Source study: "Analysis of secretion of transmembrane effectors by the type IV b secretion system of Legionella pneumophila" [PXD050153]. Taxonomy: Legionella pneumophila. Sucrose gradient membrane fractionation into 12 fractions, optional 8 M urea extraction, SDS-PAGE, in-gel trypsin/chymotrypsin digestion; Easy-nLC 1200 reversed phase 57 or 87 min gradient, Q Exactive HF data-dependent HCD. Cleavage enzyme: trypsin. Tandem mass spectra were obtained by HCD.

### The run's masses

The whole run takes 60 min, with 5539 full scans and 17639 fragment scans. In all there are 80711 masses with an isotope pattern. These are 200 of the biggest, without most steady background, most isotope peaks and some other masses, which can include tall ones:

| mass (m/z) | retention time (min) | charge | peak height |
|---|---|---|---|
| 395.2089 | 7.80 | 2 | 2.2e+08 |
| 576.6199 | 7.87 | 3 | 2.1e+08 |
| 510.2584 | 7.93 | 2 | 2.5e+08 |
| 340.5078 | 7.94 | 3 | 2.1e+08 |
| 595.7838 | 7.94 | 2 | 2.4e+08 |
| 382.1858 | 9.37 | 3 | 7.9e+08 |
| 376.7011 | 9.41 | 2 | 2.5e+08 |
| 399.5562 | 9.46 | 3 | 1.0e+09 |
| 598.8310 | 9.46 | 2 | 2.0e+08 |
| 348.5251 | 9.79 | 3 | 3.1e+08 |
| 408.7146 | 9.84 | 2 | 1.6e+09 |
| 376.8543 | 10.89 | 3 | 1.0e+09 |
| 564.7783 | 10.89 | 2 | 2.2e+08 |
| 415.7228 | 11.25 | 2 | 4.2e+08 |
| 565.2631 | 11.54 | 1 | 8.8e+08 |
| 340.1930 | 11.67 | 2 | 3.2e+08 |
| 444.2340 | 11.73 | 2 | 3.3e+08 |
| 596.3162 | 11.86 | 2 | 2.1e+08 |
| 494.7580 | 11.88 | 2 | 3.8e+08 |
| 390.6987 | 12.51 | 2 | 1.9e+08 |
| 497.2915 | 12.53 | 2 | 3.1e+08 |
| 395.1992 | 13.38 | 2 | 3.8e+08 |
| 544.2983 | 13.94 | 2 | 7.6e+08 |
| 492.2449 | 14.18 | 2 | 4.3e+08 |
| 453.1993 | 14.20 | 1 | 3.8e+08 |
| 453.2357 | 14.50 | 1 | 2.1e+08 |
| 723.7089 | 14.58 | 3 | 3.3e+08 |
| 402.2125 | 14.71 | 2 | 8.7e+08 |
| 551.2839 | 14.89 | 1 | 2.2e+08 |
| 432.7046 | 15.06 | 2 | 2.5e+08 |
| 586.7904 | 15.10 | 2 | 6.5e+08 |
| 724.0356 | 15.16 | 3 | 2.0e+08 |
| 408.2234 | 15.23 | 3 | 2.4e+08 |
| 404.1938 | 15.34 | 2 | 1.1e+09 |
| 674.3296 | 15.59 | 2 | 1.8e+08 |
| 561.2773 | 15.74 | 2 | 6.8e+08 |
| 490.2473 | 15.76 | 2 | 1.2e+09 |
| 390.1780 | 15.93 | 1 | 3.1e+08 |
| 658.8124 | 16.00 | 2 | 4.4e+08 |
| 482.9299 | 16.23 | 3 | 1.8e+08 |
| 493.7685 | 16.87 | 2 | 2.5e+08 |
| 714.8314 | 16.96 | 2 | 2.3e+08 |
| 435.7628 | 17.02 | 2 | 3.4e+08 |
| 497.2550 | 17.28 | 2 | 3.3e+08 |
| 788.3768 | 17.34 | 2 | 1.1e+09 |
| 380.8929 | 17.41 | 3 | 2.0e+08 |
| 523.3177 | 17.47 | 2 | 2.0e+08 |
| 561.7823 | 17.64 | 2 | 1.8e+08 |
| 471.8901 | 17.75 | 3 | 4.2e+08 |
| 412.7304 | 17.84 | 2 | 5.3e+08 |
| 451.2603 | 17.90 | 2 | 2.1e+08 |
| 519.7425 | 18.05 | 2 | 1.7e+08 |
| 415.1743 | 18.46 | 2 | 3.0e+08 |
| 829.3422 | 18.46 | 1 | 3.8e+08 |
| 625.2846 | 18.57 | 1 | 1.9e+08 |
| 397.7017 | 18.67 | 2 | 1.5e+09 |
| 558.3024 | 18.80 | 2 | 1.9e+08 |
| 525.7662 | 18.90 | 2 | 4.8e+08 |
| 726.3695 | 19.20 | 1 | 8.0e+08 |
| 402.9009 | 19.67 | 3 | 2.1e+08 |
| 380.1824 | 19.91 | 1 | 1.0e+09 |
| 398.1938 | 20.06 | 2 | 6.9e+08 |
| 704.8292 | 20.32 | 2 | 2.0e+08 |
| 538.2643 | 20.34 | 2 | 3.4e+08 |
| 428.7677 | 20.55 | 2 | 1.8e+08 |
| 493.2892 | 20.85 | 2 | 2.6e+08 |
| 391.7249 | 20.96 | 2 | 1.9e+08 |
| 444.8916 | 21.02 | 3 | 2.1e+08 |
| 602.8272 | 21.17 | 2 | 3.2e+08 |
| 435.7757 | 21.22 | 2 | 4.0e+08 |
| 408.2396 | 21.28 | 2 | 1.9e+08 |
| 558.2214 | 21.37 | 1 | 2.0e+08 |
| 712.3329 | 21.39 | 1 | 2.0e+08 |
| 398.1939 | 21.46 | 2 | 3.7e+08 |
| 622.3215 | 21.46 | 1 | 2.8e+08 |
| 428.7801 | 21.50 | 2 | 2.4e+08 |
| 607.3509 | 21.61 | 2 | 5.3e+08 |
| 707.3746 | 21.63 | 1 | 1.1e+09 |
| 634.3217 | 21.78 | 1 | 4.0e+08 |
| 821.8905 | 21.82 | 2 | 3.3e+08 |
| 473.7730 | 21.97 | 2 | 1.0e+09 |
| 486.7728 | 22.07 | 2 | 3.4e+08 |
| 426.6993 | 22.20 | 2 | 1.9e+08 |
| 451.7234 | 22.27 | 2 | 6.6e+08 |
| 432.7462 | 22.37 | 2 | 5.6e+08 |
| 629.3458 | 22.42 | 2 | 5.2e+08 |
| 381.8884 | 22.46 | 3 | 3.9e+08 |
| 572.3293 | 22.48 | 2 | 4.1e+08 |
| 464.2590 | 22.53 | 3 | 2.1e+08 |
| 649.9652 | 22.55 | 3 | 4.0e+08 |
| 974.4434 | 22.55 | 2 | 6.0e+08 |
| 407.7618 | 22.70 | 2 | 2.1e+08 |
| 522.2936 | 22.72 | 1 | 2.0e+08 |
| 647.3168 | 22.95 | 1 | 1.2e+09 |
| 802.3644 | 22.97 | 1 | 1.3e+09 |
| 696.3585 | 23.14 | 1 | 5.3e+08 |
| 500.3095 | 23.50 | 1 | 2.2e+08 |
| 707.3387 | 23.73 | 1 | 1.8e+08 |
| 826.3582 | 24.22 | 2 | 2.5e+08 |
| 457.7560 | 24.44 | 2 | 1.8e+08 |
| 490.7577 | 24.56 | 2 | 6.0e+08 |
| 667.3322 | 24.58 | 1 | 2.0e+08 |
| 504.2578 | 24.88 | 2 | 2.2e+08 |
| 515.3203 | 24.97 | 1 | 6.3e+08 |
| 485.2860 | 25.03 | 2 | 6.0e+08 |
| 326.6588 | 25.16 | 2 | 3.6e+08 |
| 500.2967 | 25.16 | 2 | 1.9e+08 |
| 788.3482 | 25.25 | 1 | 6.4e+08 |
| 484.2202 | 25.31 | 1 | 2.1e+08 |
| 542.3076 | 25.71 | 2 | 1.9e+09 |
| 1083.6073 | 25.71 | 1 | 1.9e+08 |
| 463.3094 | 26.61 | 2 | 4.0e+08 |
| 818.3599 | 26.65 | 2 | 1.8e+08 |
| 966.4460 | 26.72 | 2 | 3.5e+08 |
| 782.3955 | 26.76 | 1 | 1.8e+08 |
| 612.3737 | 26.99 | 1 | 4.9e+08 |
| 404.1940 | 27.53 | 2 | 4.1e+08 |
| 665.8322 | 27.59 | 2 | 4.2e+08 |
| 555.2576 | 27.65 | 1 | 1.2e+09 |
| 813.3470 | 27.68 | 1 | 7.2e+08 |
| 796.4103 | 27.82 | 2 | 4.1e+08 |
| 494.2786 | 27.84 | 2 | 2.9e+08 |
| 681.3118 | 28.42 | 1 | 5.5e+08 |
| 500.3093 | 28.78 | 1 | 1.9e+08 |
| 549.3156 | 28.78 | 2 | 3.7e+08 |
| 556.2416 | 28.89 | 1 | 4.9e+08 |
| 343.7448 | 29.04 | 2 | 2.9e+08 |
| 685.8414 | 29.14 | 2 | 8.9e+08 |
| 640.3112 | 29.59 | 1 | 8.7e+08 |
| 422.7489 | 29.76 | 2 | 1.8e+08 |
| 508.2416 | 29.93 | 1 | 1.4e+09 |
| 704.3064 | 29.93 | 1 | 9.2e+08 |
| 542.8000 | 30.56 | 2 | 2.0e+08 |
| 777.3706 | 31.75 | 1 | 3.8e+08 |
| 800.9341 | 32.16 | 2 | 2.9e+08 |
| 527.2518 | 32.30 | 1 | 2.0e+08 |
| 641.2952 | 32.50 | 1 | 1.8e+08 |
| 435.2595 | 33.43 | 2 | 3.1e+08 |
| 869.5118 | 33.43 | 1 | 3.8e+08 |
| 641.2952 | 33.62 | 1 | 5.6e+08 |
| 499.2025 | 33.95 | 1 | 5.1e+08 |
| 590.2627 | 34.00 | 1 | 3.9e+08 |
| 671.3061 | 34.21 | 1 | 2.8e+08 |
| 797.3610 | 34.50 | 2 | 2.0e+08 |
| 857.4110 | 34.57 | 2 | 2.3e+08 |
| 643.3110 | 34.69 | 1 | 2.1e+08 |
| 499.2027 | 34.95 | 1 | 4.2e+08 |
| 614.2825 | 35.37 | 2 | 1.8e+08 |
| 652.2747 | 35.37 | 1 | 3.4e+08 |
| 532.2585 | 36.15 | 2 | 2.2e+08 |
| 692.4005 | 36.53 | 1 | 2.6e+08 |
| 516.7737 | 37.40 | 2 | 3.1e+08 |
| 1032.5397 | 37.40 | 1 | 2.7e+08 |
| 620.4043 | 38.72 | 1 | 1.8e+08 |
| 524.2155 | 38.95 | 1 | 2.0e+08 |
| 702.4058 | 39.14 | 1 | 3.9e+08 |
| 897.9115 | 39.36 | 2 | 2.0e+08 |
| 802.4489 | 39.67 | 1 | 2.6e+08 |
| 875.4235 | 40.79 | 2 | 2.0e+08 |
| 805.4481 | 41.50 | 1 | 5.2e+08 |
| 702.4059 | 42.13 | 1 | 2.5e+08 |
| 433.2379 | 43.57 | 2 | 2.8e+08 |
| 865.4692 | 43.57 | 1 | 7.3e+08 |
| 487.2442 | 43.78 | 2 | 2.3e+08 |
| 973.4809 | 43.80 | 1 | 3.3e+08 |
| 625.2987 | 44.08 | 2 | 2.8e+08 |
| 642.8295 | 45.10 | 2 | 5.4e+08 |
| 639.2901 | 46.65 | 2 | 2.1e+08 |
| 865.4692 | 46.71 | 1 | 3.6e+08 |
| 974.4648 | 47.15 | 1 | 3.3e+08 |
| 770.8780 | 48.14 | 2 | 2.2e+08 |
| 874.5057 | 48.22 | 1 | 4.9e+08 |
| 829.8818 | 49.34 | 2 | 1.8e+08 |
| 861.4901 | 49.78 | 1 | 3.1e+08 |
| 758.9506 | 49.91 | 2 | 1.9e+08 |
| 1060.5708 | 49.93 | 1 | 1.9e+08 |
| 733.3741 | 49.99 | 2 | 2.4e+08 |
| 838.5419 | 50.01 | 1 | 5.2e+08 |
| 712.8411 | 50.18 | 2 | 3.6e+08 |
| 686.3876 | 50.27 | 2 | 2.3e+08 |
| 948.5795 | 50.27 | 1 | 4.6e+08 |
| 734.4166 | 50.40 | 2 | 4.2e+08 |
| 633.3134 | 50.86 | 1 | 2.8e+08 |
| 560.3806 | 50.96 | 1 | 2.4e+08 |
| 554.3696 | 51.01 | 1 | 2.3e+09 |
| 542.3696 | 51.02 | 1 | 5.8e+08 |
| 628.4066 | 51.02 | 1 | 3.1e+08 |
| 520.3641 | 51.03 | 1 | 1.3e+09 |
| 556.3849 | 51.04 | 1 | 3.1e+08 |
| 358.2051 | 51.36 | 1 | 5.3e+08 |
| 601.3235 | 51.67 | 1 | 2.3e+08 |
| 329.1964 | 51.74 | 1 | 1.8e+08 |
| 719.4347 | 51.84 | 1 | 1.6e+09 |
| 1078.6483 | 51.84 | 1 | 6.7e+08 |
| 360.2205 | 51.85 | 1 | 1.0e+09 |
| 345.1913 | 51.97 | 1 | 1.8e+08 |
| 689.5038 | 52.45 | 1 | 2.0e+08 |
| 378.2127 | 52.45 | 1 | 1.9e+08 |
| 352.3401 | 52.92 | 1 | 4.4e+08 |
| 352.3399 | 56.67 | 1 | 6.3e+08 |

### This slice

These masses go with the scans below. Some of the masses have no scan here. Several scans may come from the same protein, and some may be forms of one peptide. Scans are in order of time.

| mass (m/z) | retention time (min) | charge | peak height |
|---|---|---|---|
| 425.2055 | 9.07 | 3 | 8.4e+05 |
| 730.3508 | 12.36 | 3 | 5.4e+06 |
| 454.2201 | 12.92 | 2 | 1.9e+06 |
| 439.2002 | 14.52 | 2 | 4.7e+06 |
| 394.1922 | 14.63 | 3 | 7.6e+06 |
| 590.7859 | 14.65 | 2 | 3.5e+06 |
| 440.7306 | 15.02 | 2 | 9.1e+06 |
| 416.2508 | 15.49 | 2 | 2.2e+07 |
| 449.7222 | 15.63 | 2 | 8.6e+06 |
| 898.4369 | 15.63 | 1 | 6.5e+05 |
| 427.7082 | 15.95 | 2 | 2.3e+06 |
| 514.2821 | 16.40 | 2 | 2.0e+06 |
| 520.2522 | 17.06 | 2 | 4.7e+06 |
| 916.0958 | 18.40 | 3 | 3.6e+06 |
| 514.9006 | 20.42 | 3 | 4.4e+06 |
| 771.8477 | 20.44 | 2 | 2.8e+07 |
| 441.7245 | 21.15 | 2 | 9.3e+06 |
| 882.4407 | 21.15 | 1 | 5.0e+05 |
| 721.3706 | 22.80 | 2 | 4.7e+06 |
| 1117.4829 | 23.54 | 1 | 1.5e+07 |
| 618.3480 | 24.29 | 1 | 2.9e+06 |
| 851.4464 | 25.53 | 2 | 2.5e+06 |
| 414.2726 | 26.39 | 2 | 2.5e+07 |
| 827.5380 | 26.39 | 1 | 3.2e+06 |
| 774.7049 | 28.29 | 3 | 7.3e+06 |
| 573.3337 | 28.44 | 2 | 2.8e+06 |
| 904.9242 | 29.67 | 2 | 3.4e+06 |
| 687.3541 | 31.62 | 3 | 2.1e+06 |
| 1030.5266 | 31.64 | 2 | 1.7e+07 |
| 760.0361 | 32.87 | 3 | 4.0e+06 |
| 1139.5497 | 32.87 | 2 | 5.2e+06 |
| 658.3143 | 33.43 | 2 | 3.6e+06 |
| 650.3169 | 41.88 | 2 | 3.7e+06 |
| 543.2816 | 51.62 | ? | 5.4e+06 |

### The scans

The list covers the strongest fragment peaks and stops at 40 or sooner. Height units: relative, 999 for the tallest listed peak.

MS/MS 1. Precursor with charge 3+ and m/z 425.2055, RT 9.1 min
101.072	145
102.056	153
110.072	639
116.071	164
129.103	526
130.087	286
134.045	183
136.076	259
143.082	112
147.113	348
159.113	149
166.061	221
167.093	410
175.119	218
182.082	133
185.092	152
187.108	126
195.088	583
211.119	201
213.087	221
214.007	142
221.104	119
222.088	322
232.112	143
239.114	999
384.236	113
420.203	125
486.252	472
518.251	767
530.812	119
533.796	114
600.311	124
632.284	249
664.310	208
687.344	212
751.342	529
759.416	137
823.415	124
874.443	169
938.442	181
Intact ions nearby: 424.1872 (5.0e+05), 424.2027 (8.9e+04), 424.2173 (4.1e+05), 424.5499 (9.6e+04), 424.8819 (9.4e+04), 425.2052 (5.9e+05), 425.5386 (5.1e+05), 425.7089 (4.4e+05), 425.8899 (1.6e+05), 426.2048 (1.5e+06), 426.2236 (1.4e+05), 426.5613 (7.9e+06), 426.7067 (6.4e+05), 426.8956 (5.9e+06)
Annotation: 102.056: imm(E), 110.072: imm(H), 129.103: y1-H2O, 130.087: y1-NH3, 147.113: y1, 211.119: a2, 221.104: b2-H2O, 239.114: b2, 486.252: y8-CH4SO^2, 518.251: y8^2, 759.416: y6-CH4SO, 823.415: y6, 874.443: y7-CH4SO, 938.442: y7
Best match: THPDM[+15.9949]ERPFK - 90%

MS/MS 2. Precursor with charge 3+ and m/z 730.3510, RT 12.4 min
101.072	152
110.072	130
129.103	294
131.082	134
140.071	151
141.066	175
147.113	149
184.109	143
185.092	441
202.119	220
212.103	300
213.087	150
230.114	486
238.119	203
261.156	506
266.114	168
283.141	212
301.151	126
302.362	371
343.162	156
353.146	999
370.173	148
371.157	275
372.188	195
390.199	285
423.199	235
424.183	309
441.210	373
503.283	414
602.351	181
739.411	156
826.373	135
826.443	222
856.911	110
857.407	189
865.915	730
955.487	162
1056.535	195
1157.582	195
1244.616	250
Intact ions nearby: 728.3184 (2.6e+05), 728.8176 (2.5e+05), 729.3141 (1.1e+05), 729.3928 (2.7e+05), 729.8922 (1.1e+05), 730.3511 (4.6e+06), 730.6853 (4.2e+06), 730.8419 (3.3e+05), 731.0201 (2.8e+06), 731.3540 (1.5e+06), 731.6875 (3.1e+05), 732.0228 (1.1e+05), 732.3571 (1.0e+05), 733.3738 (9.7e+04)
Annotation: 101.072: a1, 110.072: imm(H), 129.103: y1-H2O, 131.082: y2^2, 147.113: y1, 185.092: int. PS, 202.119: a2, 212.103: b2-H2O, 213.087: b2-NH3, 230.114: b2, 261.156: y2, 283.141: b3-H2O, 301.151: b3, 343.162: int. SAPS, 370.173: b4-H2O, 371.157: b4-NH3, 372.188: y3-H2O, 390.199: y3, 441.210: b5-H2O, 503.283: y4, 602.351: y5, 739.411: y6, 826.373: b9-H2O, 826.443: y7, 856.911: y16-H2O^2, 857.407: y16-NH3^2, 865.915: y16^2, 955.487: y8, 1056.535: y9, 1157.582: y10, 1244.616: y11
Best match: QTASAPSSNTSTTESHVIENK - 99%

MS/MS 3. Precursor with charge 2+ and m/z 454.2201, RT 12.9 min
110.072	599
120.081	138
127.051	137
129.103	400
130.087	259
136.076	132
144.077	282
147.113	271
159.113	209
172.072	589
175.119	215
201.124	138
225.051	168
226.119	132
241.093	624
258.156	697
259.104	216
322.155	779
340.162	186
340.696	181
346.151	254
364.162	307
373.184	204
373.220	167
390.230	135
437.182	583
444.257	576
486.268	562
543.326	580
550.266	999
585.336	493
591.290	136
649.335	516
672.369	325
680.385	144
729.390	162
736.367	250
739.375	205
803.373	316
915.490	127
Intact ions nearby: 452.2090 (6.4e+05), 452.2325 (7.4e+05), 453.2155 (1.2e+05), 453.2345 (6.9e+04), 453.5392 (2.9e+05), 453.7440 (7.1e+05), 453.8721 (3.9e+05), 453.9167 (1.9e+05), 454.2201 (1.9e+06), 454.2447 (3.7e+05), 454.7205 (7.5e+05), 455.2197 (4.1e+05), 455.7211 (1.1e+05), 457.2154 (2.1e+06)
Annotation: 144.077: a2, 172.072: b2, 175.119: y1, 241.093: b3-H2O, 258.156: y2-CH4SO, 259.104: b3, 322.155: y2, 340.162: b4-H2O, 373.184: y3-CH4SO, 437.182: y3, 486.268: y4-CH4SO, 550.266: y4, 585.336: y5-CH4SO, 649.335: y5, 672.369: y6-CH4SO, 729.390: y7-CH4SO, 736.367: y6
Best match: NGSVLDM[+15.9949]R - 99%

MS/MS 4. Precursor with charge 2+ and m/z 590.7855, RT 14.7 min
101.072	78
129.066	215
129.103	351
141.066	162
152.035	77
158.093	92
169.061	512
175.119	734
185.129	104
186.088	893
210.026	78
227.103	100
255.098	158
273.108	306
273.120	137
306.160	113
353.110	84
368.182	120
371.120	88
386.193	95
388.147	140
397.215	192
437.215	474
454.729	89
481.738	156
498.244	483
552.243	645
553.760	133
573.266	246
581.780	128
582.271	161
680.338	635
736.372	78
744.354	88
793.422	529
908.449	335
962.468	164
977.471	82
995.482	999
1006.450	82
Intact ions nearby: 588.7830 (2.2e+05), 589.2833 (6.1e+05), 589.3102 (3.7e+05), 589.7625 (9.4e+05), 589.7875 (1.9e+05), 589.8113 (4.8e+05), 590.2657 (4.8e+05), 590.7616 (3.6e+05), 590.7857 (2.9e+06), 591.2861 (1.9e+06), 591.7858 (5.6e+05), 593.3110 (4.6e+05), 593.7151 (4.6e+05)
Annotation: 101.072: imm(Q), 158.093: a2, 169.061: b2-NH3, 175.119: y1, 186.088: b2, 273.120: b3, 306.160: b6-H2O^2, 371.120: b4-NH3, 388.147: b4, 397.215: y6^2, 437.215: y3, 454.729: y7^2, 498.244: y8^2, 552.243: y4, 553.760: y9-NH3^2, 581.780: prec-H2O^2, 582.271: prec-NH3^2, 680.338: y5, 744.354: b7, 793.422: y6, 908.449: y7, 977.471: y8-H2O, 995.482: y8, 1006.450: b9
Best match: GQSDLKDFDR - 99%

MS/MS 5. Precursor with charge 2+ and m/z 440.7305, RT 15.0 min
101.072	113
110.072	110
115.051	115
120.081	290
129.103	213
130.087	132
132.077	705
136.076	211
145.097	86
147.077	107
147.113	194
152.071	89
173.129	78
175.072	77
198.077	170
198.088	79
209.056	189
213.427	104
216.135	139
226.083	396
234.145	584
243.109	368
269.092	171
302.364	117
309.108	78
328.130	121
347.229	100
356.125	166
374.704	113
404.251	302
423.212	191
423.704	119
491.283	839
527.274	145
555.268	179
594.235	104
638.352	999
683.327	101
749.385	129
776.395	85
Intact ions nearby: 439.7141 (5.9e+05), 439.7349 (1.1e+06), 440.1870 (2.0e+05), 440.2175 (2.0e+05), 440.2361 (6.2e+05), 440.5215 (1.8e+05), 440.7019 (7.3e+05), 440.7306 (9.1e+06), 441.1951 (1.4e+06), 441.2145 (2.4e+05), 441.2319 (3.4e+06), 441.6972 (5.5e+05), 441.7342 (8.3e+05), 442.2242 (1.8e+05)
Annotation: 101.072: imm(Q), 120.081: imm(F), 129.103: y1-H2O, 130.087: y1-NH3, 147.113: y1, 216.135: y2-H2O, 226.083: b2-NH3, 234.145: y2, 243.109: b2, 347.229: y3, 374.704: y7-H2O^2, 404.251: y4, 491.283: y5, 638.352: y6, 749.385: y7-NH3
Best match: NQFSGLSK - 99%

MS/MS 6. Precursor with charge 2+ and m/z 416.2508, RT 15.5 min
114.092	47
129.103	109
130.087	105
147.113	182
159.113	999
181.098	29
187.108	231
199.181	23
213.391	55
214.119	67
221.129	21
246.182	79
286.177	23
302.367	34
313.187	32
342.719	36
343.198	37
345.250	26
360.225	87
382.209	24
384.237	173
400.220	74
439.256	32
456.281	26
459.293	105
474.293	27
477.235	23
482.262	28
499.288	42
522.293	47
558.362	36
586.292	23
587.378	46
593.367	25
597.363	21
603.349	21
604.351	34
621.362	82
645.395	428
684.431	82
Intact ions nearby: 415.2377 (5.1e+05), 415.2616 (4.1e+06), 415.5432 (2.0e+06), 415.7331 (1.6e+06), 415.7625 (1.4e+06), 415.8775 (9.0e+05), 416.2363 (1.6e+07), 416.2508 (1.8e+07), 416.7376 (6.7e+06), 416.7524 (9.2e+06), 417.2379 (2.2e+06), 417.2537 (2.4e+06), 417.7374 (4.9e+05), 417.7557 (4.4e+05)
Annotation: 129.103: y1-H2O, 130.087: y1-NH3, 147.113: y1, 159.113: a2, 187.108: b2, 214.119: int. VN, 246.182: y2, 286.177: int. VSV, 313.187: int. VVN, 343.198: y3-NH3, 360.225: y3, 400.220: int. SVVN, 459.293: y4, 558.362: y5, 645.395: y6
Best match: SVSVVNVK - 95%
Probable second peptide in the scan: M[+15.9949]PIEVVK (2+, m/z 416.24): 345.250: y3, 474.293: y4, 586.292: b5, 587.378: y5, 684.431: y6

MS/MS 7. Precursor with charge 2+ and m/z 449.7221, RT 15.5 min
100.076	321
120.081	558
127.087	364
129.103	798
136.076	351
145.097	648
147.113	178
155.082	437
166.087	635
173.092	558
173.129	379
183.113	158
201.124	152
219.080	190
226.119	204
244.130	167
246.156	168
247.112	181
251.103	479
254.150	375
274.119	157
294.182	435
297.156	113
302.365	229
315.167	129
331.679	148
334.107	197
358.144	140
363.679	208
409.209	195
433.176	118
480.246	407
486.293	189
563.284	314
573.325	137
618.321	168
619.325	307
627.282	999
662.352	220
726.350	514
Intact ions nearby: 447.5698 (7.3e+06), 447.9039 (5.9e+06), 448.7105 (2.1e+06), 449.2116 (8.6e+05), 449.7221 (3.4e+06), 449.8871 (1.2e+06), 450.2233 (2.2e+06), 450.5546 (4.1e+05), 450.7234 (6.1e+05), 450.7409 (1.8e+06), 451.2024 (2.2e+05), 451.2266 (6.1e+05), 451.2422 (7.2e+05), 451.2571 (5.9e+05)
Annotation: 120.081: imm(F), 145.097: a2, 155.082: b2-H2O, 166.087: y1, 173.092: b2, 173.129: int. TV-CO, 183.113: int. TV-H2O, 201.124: int. TV, 219.080: int. M[+15.9949]A, 244.130: int. DK, 247.112: int. VM[+15.9949], 254.150: b3-H2O, 294.182: y2, 315.167: int. ADK, 331.679: y6-CH4SO^2, 334.107: int. M[+15.9949]AD, 363.679: y6^2, 409.209: y3, 433.176: int. VM[+15.9949]AD, 480.246: y4, 563.284: y5-CH4SO, 627.282: y5, 662.352: y6-CH4SO, 726.350: y6
Best match: ATVM[+15.9949]ADKF - 99%

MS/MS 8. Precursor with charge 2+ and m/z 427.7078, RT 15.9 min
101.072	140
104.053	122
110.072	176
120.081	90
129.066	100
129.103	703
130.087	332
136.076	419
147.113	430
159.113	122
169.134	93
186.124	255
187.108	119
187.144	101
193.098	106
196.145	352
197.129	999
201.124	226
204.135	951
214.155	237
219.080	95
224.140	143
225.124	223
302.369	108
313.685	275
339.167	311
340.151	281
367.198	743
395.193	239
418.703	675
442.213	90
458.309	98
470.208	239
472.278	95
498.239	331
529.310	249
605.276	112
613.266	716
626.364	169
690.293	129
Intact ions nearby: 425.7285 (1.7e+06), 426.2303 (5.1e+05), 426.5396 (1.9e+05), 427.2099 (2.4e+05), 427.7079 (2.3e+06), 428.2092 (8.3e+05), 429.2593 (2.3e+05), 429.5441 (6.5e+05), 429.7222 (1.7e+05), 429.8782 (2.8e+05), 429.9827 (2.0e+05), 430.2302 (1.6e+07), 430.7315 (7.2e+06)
Annotation: 101.072: a1, 104.053: imm(M), 129.103: y1-H2O, 130.087: y1-NH3, 136.076: imm(Y), 147.113: y1, 186.124: y2-H2O, 187.108: y2-NH3, 204.135: y2, 214.155: a2, 224.140: b2-H2O, 225.124: b2-NH3, 339.167: b3-H2O, 340.151: b3-NH3, 367.198: y3, 418.703: prec-H2O^2, 470.208: b4-H2O, 498.239: y4, 613.266: y5, 690.293: b6-H2O
Best match: QLDMYGK - 99%

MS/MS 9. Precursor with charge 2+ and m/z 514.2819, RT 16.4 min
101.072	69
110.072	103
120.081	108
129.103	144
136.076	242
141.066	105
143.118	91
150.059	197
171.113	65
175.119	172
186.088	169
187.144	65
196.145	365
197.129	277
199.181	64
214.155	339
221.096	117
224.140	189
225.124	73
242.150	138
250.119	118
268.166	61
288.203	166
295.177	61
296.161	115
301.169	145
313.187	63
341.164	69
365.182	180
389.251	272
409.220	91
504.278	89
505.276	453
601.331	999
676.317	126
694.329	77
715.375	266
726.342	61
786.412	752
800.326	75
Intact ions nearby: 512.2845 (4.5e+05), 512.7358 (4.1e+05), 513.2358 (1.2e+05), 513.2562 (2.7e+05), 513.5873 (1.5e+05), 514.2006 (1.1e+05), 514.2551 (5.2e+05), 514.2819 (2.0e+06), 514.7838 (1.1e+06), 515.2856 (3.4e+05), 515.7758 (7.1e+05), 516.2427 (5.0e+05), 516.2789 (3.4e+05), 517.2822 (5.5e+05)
Annotation: 101.072: a1, 175.119: y1, 186.088: int. AN, 214.155: a2, 224.140: b2-H2O, 225.124: b2-NH3, 242.150: b2, 295.177: b3-H2O, 296.161: b3-NH3, 301.169: y5^2, 313.187: b3, 389.251: y3, 409.220: b4-H2O, 504.278: y4, 505.276: prec-H2O^2, 601.331: y5, 715.375: y6, 786.412: y7
Best match: QLANPDLTR - 99%

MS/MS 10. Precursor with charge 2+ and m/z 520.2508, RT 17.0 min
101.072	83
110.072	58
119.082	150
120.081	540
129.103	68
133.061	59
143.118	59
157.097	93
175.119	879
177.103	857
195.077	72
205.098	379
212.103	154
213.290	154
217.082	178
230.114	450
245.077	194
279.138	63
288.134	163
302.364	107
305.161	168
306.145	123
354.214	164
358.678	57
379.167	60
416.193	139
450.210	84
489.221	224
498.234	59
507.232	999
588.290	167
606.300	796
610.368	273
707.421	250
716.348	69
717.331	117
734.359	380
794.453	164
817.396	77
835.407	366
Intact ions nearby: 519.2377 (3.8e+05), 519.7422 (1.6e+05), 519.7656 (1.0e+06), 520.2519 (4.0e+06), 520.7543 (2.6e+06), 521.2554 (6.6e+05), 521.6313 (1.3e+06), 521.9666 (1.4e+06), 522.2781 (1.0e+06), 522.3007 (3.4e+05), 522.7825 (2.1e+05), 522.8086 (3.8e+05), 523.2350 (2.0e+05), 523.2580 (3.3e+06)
Annotation: no assignments
Best match: no reliable match

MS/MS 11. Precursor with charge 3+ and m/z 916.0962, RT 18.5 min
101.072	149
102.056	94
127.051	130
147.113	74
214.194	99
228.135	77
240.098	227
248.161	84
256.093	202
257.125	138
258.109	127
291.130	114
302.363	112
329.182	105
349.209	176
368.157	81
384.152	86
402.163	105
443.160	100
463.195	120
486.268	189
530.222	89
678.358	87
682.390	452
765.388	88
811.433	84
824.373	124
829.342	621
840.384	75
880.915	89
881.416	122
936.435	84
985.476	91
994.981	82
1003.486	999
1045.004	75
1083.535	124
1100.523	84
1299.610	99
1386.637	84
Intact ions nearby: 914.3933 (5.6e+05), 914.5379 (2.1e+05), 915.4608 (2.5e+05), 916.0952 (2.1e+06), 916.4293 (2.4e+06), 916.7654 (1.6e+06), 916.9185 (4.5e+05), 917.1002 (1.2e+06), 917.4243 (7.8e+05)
Annotation: 101.072: imm(Q), 102.056: imm(E), 127.051: b2-H2O, 147.113: y1, 228.135: int. VQ, 240.098: int. EQ-H2O, 248.161: y2, 256.093: b3-H2O, 257.125: int. QQ, 258.109: int. EQ, 329.182: int. QTV, 349.209: y3, 384.152: b4-H2O, 402.163: b4, 486.268: y4, 530.222: b5, 682.390: y6, 811.433: y7, 824.373: y15^2, 840.384: b8-H2O, 880.915: y16^2, 881.416: y16^2 M+1, 936.435: y17-NH3^2, 985.476: y18-H2O^2, 1045.004: y19^2, 1083.535: y9, 1100.523: y20-NH3^2, 1299.610: y11, 1386.637: y12
Best match: GSEQQQTVQLSSSSSEE[+14.0157]EEPVHTTK - 45%; GSEQQQTVQLSSSSSEEE[+14.0157]EPVHTTK - 45%; none of these - 10%
The site of the modification is ambiguous.

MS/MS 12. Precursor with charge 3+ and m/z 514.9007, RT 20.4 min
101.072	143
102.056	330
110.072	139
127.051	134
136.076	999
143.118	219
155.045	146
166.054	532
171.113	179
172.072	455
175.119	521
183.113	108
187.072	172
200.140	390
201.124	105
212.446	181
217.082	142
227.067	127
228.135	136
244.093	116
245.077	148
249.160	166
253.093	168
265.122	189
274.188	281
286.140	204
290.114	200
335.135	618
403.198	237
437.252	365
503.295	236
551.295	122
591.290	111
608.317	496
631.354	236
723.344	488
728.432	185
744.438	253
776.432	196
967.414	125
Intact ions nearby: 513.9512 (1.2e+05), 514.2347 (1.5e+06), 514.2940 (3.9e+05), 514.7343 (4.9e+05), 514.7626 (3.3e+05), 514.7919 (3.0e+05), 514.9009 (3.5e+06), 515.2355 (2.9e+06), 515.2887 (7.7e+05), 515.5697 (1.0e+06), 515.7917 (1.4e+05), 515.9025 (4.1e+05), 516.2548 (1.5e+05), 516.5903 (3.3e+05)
Annotation: 101.072: imm(Q), 102.056: imm(E), 136.076: imm(Y), 155.045: b2-NH3, 172.072: b2, 175.119: y1, 217.082: int. DE-CO, 227.067: int. DE-H2O, 244.093: int. QD, 245.077: int. DE, 274.188: y2, 335.135: b3, 437.252: y3, 551.295: y4, 591.290: y5-NH3, 608.317: y5, 723.344: y6, 967.414: y8
Best match: GNYIQDEDGNYVR - 99%

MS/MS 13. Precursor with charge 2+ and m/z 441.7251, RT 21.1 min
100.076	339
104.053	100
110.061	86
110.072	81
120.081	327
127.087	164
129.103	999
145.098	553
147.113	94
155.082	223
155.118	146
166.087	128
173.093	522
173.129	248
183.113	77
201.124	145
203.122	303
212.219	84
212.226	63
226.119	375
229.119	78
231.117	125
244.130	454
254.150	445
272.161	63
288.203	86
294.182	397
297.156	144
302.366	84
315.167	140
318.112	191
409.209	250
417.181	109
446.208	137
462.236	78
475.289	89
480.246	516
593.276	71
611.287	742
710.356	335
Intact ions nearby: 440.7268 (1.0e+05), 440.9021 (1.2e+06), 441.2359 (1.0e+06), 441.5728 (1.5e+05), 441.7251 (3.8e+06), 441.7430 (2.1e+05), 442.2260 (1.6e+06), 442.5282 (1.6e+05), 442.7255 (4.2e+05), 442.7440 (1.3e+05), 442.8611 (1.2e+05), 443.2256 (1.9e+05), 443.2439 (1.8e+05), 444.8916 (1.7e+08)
Compared with scan 7, this peptide measures about 15.99 Da lighter. The peaks in common include scan 7's b2, y1, y2, y3 and y4. Moved by the same mass: that scan's y5 to 611.287, y6 to 710.356.
Annotation: 104.053: imm(M), 120.081: imm(F), 145.098: a2, 155.082: b2-H2O, 166.087: y1, 173.093: b2, 173.129: int. TV-CO, 183.113: int. TV-H2O, 201.124: int. TV, 203.122: int. VM-CO, 231.117: int. VM, 244.130: int. DK, 254.150: b3-H2O, 272.161: b3, 294.182: y2, 315.167: int. ADK, 318.112: int. MAD, 409.209: y3, 417.181: int. VMAD, 446.208: int. MADK, 462.236: y4-H2O, 480.246: y4, 593.276: y5-H2O, 611.287: y5, 710.356: y6
Best match: ATVMADKF - 99%

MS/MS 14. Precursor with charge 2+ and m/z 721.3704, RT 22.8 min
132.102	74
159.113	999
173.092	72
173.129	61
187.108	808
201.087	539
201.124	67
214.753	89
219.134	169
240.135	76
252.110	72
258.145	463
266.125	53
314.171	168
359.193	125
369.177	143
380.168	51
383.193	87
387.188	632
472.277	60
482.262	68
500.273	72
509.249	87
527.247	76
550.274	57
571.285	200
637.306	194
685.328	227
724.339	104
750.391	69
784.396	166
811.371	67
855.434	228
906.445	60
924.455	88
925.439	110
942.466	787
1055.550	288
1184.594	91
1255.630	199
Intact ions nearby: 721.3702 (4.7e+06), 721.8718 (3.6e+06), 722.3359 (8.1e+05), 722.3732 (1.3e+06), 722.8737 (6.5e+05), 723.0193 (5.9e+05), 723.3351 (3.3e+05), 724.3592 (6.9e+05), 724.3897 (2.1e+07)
Annotation: 132.102: y1, 159.113: a2, 173.092: int. AE-CO, 187.108: b2, 201.087: int. AE, 201.124: y2-H2O, 219.134: y2, 240.135: b3-H2O, 252.110: int. NH, 258.145: b3, 266.125: int. HQ, 314.171: int. AEI, 359.193: a4, 369.177: b4-H2O, 380.168: int. NHQ, 387.188: b4, 472.277: a5, 482.262: b5-H2O, 500.273: b5, 571.285: y5, 685.328: y6, 784.396: y7, 855.434: y8, 924.455: y9-H2O, 925.439: y9-NH3, 942.466: y9, 1055.550: y10, 1184.594: y11, 1255.630: y12
Best match: SVAEISAVNHQSSL - 99%

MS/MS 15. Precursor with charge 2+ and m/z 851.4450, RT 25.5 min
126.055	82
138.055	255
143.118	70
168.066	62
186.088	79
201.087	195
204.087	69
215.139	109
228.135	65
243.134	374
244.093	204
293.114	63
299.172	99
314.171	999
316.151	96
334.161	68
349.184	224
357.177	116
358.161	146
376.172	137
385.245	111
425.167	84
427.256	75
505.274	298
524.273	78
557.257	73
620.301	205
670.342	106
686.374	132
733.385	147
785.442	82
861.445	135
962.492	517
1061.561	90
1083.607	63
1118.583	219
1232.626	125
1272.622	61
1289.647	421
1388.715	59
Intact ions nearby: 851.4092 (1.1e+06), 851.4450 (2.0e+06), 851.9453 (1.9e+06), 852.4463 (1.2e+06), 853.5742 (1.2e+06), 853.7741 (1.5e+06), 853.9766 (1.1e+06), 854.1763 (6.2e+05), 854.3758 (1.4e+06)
Annotation: 201.087: int. EA, 215.139: a2, 228.135: int. AVG, 243.134: b2, 314.171: b3, 349.184: y3, 357.177: int. QIN[+0.9840], 505.274: y5, 620.301: y6, 733.385: y7, 861.445: y8, 962.492: y9, 1061.561: y10, 1118.583: y11, 1232.626: y12, 1272.622: y13-NH3, 1289.647: y13, 1388.715: y14
Best match: LEAVGNGVTQIN[+0.9840]GVSSR - 99%

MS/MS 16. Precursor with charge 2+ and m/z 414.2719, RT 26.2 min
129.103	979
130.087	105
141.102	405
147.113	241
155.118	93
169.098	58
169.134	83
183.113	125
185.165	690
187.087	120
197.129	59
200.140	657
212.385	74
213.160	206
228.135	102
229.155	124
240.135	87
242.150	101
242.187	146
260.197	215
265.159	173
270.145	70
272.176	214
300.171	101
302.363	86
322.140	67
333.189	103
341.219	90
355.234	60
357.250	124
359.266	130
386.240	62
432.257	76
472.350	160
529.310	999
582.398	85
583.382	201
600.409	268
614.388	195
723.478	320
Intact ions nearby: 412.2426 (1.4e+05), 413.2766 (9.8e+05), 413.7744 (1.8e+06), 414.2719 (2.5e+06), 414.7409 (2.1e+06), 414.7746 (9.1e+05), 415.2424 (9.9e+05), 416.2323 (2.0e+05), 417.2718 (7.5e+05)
Annotation: 129.103: y1-H2O, 130.087: y1-NH3, 147.113: y1, 200.140: a2, 228.135: b2, 242.187: y2-H2O, 260.197: y2, 341.219: int. QIV, 355.234: int. LQI, 357.250: y6^2, 359.266: y3, 472.350: y4, 583.382: y5-NH3, 600.409: y5
Best match: NLQIVLK - 98%

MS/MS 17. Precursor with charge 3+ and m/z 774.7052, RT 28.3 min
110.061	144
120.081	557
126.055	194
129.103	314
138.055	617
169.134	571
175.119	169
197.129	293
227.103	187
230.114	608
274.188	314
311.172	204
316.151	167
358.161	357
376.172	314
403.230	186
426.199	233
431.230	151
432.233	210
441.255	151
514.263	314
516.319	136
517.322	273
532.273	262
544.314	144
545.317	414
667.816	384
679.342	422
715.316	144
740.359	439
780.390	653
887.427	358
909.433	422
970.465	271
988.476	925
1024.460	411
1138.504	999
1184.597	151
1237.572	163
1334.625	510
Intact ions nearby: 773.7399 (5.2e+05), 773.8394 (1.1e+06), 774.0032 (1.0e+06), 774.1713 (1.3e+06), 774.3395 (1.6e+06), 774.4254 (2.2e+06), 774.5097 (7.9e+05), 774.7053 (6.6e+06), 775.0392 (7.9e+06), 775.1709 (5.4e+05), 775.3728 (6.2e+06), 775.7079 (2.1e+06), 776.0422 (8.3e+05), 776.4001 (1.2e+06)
Annotation: 120.081: imm(F), 169.134: int. PV-CO, 175.119: y1, 197.129: int. PV, 227.103: int. PE, 274.188: y2, 311.172: int. PVN, 358.161: int. EEV, 403.230: y3, 426.199: int. PVND, 514.263: b5, 532.273: y4, 667.816: y11^2, 679.342: y5, 740.359: b7, 780.390: y6, 887.427: b8, 909.433: y7, 970.465: b9-H2O, 988.476: b9, 1024.460: y8, 1138.504: y9, 1184.597: b11, 1237.572: y10, 1334.625: y11
Best match: KPSSNPEFTPVNDETFEEVR - 99%

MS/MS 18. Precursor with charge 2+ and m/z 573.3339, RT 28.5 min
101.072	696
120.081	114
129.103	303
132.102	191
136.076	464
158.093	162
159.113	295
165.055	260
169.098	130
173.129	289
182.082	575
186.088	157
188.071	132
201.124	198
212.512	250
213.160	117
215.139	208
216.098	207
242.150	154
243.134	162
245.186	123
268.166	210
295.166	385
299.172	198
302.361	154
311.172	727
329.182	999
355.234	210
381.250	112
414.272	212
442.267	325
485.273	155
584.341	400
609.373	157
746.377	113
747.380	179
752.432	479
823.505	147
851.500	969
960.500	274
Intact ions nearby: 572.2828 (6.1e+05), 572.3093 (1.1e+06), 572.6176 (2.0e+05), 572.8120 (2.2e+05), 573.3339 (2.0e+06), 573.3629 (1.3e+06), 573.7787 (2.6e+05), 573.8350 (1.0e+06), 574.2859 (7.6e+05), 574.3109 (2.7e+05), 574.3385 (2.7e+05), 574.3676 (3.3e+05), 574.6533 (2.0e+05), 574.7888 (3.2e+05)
Annotation: 136.076: imm(Y), 169.098: int. PA, 182.082: y1, 213.160: int. VI, 215.139: a2, 243.134: b2, 268.166: int. VPA, 295.166: y2, 329.182: a3, 381.250: int. PAVI, 485.273: b4, 584.341: b5, 752.432: b7, 823.505: a8, 851.500: b8
Best match: LENKVPAVIY - 99%

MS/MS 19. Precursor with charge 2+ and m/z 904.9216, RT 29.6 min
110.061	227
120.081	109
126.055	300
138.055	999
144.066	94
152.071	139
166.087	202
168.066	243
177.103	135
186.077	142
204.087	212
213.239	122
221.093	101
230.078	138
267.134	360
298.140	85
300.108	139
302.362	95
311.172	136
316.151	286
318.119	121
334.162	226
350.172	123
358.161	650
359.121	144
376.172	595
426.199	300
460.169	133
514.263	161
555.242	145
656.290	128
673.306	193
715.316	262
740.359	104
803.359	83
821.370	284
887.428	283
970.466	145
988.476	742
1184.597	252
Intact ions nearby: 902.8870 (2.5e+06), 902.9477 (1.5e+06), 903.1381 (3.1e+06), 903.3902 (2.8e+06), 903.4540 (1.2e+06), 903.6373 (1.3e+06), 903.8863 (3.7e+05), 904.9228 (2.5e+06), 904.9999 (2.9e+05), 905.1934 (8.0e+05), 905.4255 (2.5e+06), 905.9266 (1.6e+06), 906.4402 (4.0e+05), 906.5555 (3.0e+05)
Relative to scan 17, this peptide measures about 513.27 Da lighter. Shared peaks include that scan's b5, b7, b8, b9 and b11. Moved by the same mass: scan 17's y11 to 821.370 (y7 here).
Annotation: 120.081: imm(F), 166.087: y1, 267.134: y2, 311.172: int. PVN, 359.121: int. NDE, 426.199: int. PVND, 460.169: int. NDET, 514.263: b5, 555.242: int. PVNDE, 656.290: int. PVNDET, 740.359: b7, 803.359: y7-H2O, 821.370: y7, 887.428: b8, 970.466: b9-H2O, 988.476: b9, 1184.597: b11
Best match: KPSSNPEFTPVNDETF - 90%

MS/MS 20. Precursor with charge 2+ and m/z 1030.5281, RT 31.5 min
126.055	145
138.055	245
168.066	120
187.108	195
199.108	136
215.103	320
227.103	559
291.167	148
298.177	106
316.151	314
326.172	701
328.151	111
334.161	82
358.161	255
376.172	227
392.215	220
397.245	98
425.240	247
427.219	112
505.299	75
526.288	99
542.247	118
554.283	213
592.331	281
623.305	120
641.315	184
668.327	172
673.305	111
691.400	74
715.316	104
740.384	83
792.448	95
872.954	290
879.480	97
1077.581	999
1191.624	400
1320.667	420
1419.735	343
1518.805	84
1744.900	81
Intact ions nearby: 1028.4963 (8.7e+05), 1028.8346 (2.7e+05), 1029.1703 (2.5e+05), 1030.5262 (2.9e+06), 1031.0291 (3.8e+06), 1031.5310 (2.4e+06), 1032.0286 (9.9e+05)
Annotation: 187.108: a2, 199.108: int. TP, 215.103: b2, 227.103: int. PE, 291.167: y3, 298.177: int. VTP, 316.151: b3, 326.172: int. PEV, 328.151: int. TPE, 392.215: y4, 425.240: int. PEVV, 427.219: int. VTPE, 505.299: y5, 542.247: b5, 554.283: int. PEVVE, 592.331: y6, 623.305: b6-H2O, 641.315: b6, 668.327: int. PEVVEN, 691.400: y7, 740.384: b7, 792.448: y8, 872.954: y17^2, 879.480: y9, 1077.581: y11, 1191.624: y12, 1320.667: y13, 1419.735: y14, 1518.805: y15, 1744.900: y17
Best match: DVTPEVVENPTSTVSLTGSK - 99%

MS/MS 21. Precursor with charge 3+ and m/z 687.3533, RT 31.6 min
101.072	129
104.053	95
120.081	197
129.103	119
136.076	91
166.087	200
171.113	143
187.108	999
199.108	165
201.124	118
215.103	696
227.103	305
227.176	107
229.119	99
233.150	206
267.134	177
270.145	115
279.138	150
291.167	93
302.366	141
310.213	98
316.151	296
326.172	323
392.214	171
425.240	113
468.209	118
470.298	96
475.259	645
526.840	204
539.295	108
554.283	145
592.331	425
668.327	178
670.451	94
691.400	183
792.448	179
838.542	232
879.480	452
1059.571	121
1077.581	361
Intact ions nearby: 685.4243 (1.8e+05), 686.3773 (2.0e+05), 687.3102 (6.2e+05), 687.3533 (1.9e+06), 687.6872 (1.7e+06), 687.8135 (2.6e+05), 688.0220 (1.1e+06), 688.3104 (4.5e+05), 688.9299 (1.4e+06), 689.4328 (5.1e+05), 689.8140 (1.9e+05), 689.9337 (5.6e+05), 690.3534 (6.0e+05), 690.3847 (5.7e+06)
The same neutral mass as scan 20, in a different charge state and at about the same time. Shared peaks include scan 20's b3, y3, y4, y6, y7, y8, y9 and y11.
Annotation: 129.103: y1-H2O, 171.113: int. TP-CO, 187.108: a2, 199.108: int. TP, 201.124: int. VT, 215.103: b2, 227.103: int. PE, 229.119: int. EV, 291.167: y3, 316.151: b3, 326.172: int. PEV, 392.214: y4, 425.240: int. PEVV, 539.295: y11^2, 554.283: int. PEVVE, 592.331: y6, 668.327: int. PEVVEN, 691.400: y7, 792.448: y8, 879.480: y9, 1059.571: y11-H2O, 1077.581: y11
Best match: DVTPEVVENPTSTVSLTGSK - 90%

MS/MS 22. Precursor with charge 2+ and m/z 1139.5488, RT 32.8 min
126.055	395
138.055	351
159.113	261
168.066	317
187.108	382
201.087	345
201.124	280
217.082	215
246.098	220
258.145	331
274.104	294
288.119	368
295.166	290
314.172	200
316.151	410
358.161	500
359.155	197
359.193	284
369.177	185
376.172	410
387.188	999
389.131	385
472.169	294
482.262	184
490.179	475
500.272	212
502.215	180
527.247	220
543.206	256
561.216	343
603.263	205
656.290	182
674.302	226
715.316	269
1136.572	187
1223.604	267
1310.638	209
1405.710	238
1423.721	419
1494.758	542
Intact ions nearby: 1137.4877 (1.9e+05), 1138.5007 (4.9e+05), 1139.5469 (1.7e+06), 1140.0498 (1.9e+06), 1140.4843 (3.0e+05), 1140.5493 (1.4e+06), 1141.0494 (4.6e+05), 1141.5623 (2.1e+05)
Compared with scan 14, the neutral mass is about 836.36 Da heavier. Shared peaks include scan 14's b2, b3, b4 and b5.
Annotation: 159.113: a2, 187.108: b2, 258.145: b3, 274.104: int. DAS, 288.119: int. ATD, 295.166: y2, 314.172: int. AEI, 316.151: int. SDI, 359.155: int. ATDA, 359.193: a4, 369.177: b4-H2O, 387.188: b4, 389.131: int. DASD, 482.262: b5-H2O, 500.272: b5, 1136.572: b11, 1223.604: b12, 1310.638: b13, 1405.710: b14-H2O, 1423.721: b14, 1494.758: b15
Best match: SVAEISAVNHQSSLATDASDIY - 90%

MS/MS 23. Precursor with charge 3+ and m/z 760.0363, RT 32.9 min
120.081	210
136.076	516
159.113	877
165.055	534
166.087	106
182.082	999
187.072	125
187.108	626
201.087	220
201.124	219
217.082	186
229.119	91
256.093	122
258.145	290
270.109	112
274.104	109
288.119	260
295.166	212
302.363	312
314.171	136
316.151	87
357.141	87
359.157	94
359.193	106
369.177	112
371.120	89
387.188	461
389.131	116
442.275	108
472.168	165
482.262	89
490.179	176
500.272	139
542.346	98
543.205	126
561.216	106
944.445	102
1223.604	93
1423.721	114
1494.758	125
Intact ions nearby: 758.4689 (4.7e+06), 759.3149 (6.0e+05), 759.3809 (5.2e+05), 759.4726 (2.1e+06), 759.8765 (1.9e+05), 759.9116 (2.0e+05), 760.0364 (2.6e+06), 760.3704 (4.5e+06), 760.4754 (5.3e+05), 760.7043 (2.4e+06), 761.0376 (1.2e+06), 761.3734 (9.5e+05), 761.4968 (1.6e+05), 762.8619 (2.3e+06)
Same neutral mass as scan 22, at another charge and at about the same time. Shared peaks include that scan's b2, b3, b4, b5, b12, b14, b15 and y2.
Annotation: 136.076: imm(Y), 159.113: a2, 182.082: y1, 187.072: int. DA, 187.108: b2, 201.087: int. AE, 201.124: int. IS, 217.082: int. TD, 229.119: int. DI, 256.093: int. DAS-H2O, 258.145: b3, 270.109: int. ATD-H2O, 274.104: int. DAS, 288.119: int. ATD, 295.166: y2, 314.171: int. AEI, 316.151: int. SDI, 359.157: int. ATDA, 359.193: a4, 369.177: b4-H2O, 387.188: b4, 389.131: int. DASD, 482.262: b5-H2O, 500.272: b5, 1223.604: b12, 1423.721: b14, 1494.758: b15
Best match: SVAEISAVNHQSSLATDASDIY - 90%

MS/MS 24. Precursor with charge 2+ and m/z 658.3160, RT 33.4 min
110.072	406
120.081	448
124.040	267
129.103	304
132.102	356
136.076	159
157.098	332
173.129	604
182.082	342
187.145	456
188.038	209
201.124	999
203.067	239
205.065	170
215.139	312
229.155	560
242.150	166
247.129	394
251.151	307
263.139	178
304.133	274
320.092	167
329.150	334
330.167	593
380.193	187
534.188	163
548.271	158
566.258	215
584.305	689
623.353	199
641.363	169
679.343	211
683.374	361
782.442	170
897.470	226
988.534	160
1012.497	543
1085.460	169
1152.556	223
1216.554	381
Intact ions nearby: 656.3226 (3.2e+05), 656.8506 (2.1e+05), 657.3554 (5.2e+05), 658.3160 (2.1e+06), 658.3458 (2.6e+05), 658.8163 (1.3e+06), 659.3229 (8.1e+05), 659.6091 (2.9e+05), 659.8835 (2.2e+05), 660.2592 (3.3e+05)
Annotation: 110.072: imm(H), 129.103: a2, 132.102: y1, 157.098: b2, 247.129: y2, 304.133: b3, 320.092: int. GM[+15.9949]D, 534.188: b5, 584.305: y5, 683.374: y6, 782.442: y7, 897.470: y8, 1012.497: y9, 1152.556: y11-CH4SO, 1216.554: y11
Best match: VGM[+15.9949]DDVVHLSDL - 99%

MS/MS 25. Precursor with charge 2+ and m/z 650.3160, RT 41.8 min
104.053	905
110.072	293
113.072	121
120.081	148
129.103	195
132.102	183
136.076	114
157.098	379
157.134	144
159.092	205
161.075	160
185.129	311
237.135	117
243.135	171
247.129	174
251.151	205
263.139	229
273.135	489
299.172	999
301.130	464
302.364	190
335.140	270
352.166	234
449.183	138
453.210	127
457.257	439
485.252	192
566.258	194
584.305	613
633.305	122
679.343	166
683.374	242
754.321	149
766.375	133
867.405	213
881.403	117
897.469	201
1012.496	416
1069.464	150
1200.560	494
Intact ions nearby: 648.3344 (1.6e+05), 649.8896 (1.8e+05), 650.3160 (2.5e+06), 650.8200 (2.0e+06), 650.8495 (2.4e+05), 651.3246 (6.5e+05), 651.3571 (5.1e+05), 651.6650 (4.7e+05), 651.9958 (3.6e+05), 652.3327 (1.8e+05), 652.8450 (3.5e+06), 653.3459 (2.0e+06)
Relative to scan 24, the neutral mass is about 16.00 Da lighter. Recurring here: scan 24's b2, y1, y2, y5, y6, y8 and y9. Shifted by that mass: scan 24's y11 to 1200.560.
Annotation: 104.053: imm(M), 110.072: imm(H), 129.103: a2, 132.102: y1, 157.098: b2, 247.129: y2, 453.210: int. HLSD, 584.305: y5, 683.374: y6, 897.469: y8, 1012.496: y9, 1200.560: y11
Best match: VGMDDVVHLSDL - 99%

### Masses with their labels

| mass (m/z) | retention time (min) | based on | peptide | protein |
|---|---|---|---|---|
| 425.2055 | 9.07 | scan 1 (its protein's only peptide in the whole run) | THPDM[+15.9949]ERPFK | Amino acid permease (A0AAP3HE55) (rests on one peptide) |
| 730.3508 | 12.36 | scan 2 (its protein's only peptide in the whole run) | QTASAPSSNTSTTESHVIENK | Biotin carboxyl carrier protein of acetyl-CoA carboxylase (A0AAN5PHR1) (rests on one peptide) |
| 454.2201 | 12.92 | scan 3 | NGSVLDM[+15.9949]R | Putative auto-transporter adhesin head GIN domain-containing protein (A0AAN5PFL7) |
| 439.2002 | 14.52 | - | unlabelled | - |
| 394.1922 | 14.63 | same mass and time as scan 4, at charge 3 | GQSDLKDFDR | Putative auto-transporter adhesin head GIN domain-containing protein (A0AAN5PFL7) |
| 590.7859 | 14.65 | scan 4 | GQSDLKDFDR | Putative auto-transporter adhesin head GIN domain-containing protein (A0AAN5PFL7) |
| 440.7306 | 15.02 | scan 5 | NQFSGLSK | Lpg2884 family Dot/Icm T4SS effector (A0AAN5PF52) |
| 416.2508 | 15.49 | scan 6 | SVSVVNVK | rplW |
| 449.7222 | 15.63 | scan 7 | ATVM[+15.9949]ADKF | rplW |
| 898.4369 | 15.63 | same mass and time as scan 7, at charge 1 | ATVM[+15.9949]ADKF | rplW |
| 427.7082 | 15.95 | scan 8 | QLDMYGK | Putative auto-transporter adhesin head GIN domain-containing protein (A0AAN5PFL7) |
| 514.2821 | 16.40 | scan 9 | QLANPDLTR | ppeB |
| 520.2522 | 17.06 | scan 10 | unlabelled | - |
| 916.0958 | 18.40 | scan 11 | GSEQQQTVQLSSSSSEE[+14.0157]EEPVHTTK (site uncertain) | Lpg2884 family Dot/Icm T4SS effector (A0AAN5PF52) |
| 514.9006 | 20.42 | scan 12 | GNYIQDEDGNYVR | Lpg2884 family Dot/Icm T4SS effector (A0AAN5PF52) |
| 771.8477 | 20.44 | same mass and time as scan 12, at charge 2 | GNYIQDEDGNYVR | Lpg2884 family Dot/Icm T4SS effector (A0AAN5PF52) |
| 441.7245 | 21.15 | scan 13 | ATVMADKF | rplW |
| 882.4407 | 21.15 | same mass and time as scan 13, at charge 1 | ATVMADKF | rplW |
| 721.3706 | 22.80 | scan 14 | SVAEISAVNHQSSL | Putative auto-transporter adhesin head GIN domain-containing protein (A0AAN5PFL7) |
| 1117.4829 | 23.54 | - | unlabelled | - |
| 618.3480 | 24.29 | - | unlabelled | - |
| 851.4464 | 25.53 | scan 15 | LEAVGNGVTQIN[+0.9840]GVSSR | Putative auto-transporter adhesin head GIN domain-containing protein (A0AAN5PFL7) |
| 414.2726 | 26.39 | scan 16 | NLQIVLK | Putative auto-transporter adhesin head GIN domain-containing protein (A0AAN5PFL7) |
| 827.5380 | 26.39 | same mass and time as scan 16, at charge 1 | NLQIVLK | Putative auto-transporter adhesin head GIN domain-containing protein (A0AAN5PFL7) |
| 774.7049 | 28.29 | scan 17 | KPSSNPEFTPVNDETFEEVR | Lpg2884 family Dot/Icm T4SS effector (A0AAN5PF52) |
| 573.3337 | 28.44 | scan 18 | LENKVPAVIY | rplY |
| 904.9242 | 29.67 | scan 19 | KPSSNPEFTPVNDETF | Lpg2884 family Dot/Icm T4SS effector (A0AAN5PF52) |
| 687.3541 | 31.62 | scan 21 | DVTPEVVENPTSTVSLTGSK | Lpg2884 family Dot/Icm T4SS effector (A0AAN5PF52) |
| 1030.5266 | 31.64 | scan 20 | DVTPEVVENPTSTVSLTGSK | Lpg2884 family Dot/Icm T4SS effector (A0AAN5PF52) |
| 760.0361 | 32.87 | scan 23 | SVAEISAVNHQSSLATDASDIY | Putative auto-transporter adhesin head GIN domain-containing protein (A0AAN5PFL7) |
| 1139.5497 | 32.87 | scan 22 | SVAEISAVNHQSSLATDASDIY | Putative auto-transporter adhesin head GIN domain-containing protein (A0AAN5PFL7) |
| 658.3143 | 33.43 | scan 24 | VGM[+15.9949]DDVVHLSDL | rplY |
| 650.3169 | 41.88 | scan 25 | VGMDDVVHLSDL | rplY |
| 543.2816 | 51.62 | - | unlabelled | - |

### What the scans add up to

- Scans 3, 4, 8, 14, 15, 16, 22 and 23: 7 peptides of Putative auto-transporter adhesin head GIN domain-containing protein (JBJ86_04065, A0AAN5PFL7). These scans cover residues 155-178, 193-199, 259-280, 295-302 and 305-314 of its 320 residues.
- Scans 5, 11, 12, 17, 19, 20 and 21: 6 peptides of Lpg2884 family Dot/Icm T4SS effector (JBJ86_03875, A0AAN5PF52). These scans cover residues 35-47, 166-185, 187-219 and 226-245 of its 245 residues.
- Scans 6, 7 and 13: 2 peptides of Large ribosomal subunit protein uL23 (rplW, Q5ZYP1). These scans cover residues 19-26 and 56-63 of its 98 residues.
- Scans 18, 24 and 25: 2 peptides of Large ribosomal subunit protein bL25 (rplY, Q5ZS67). These scans cover residues 25-34 and 153-164 of its 219 residues.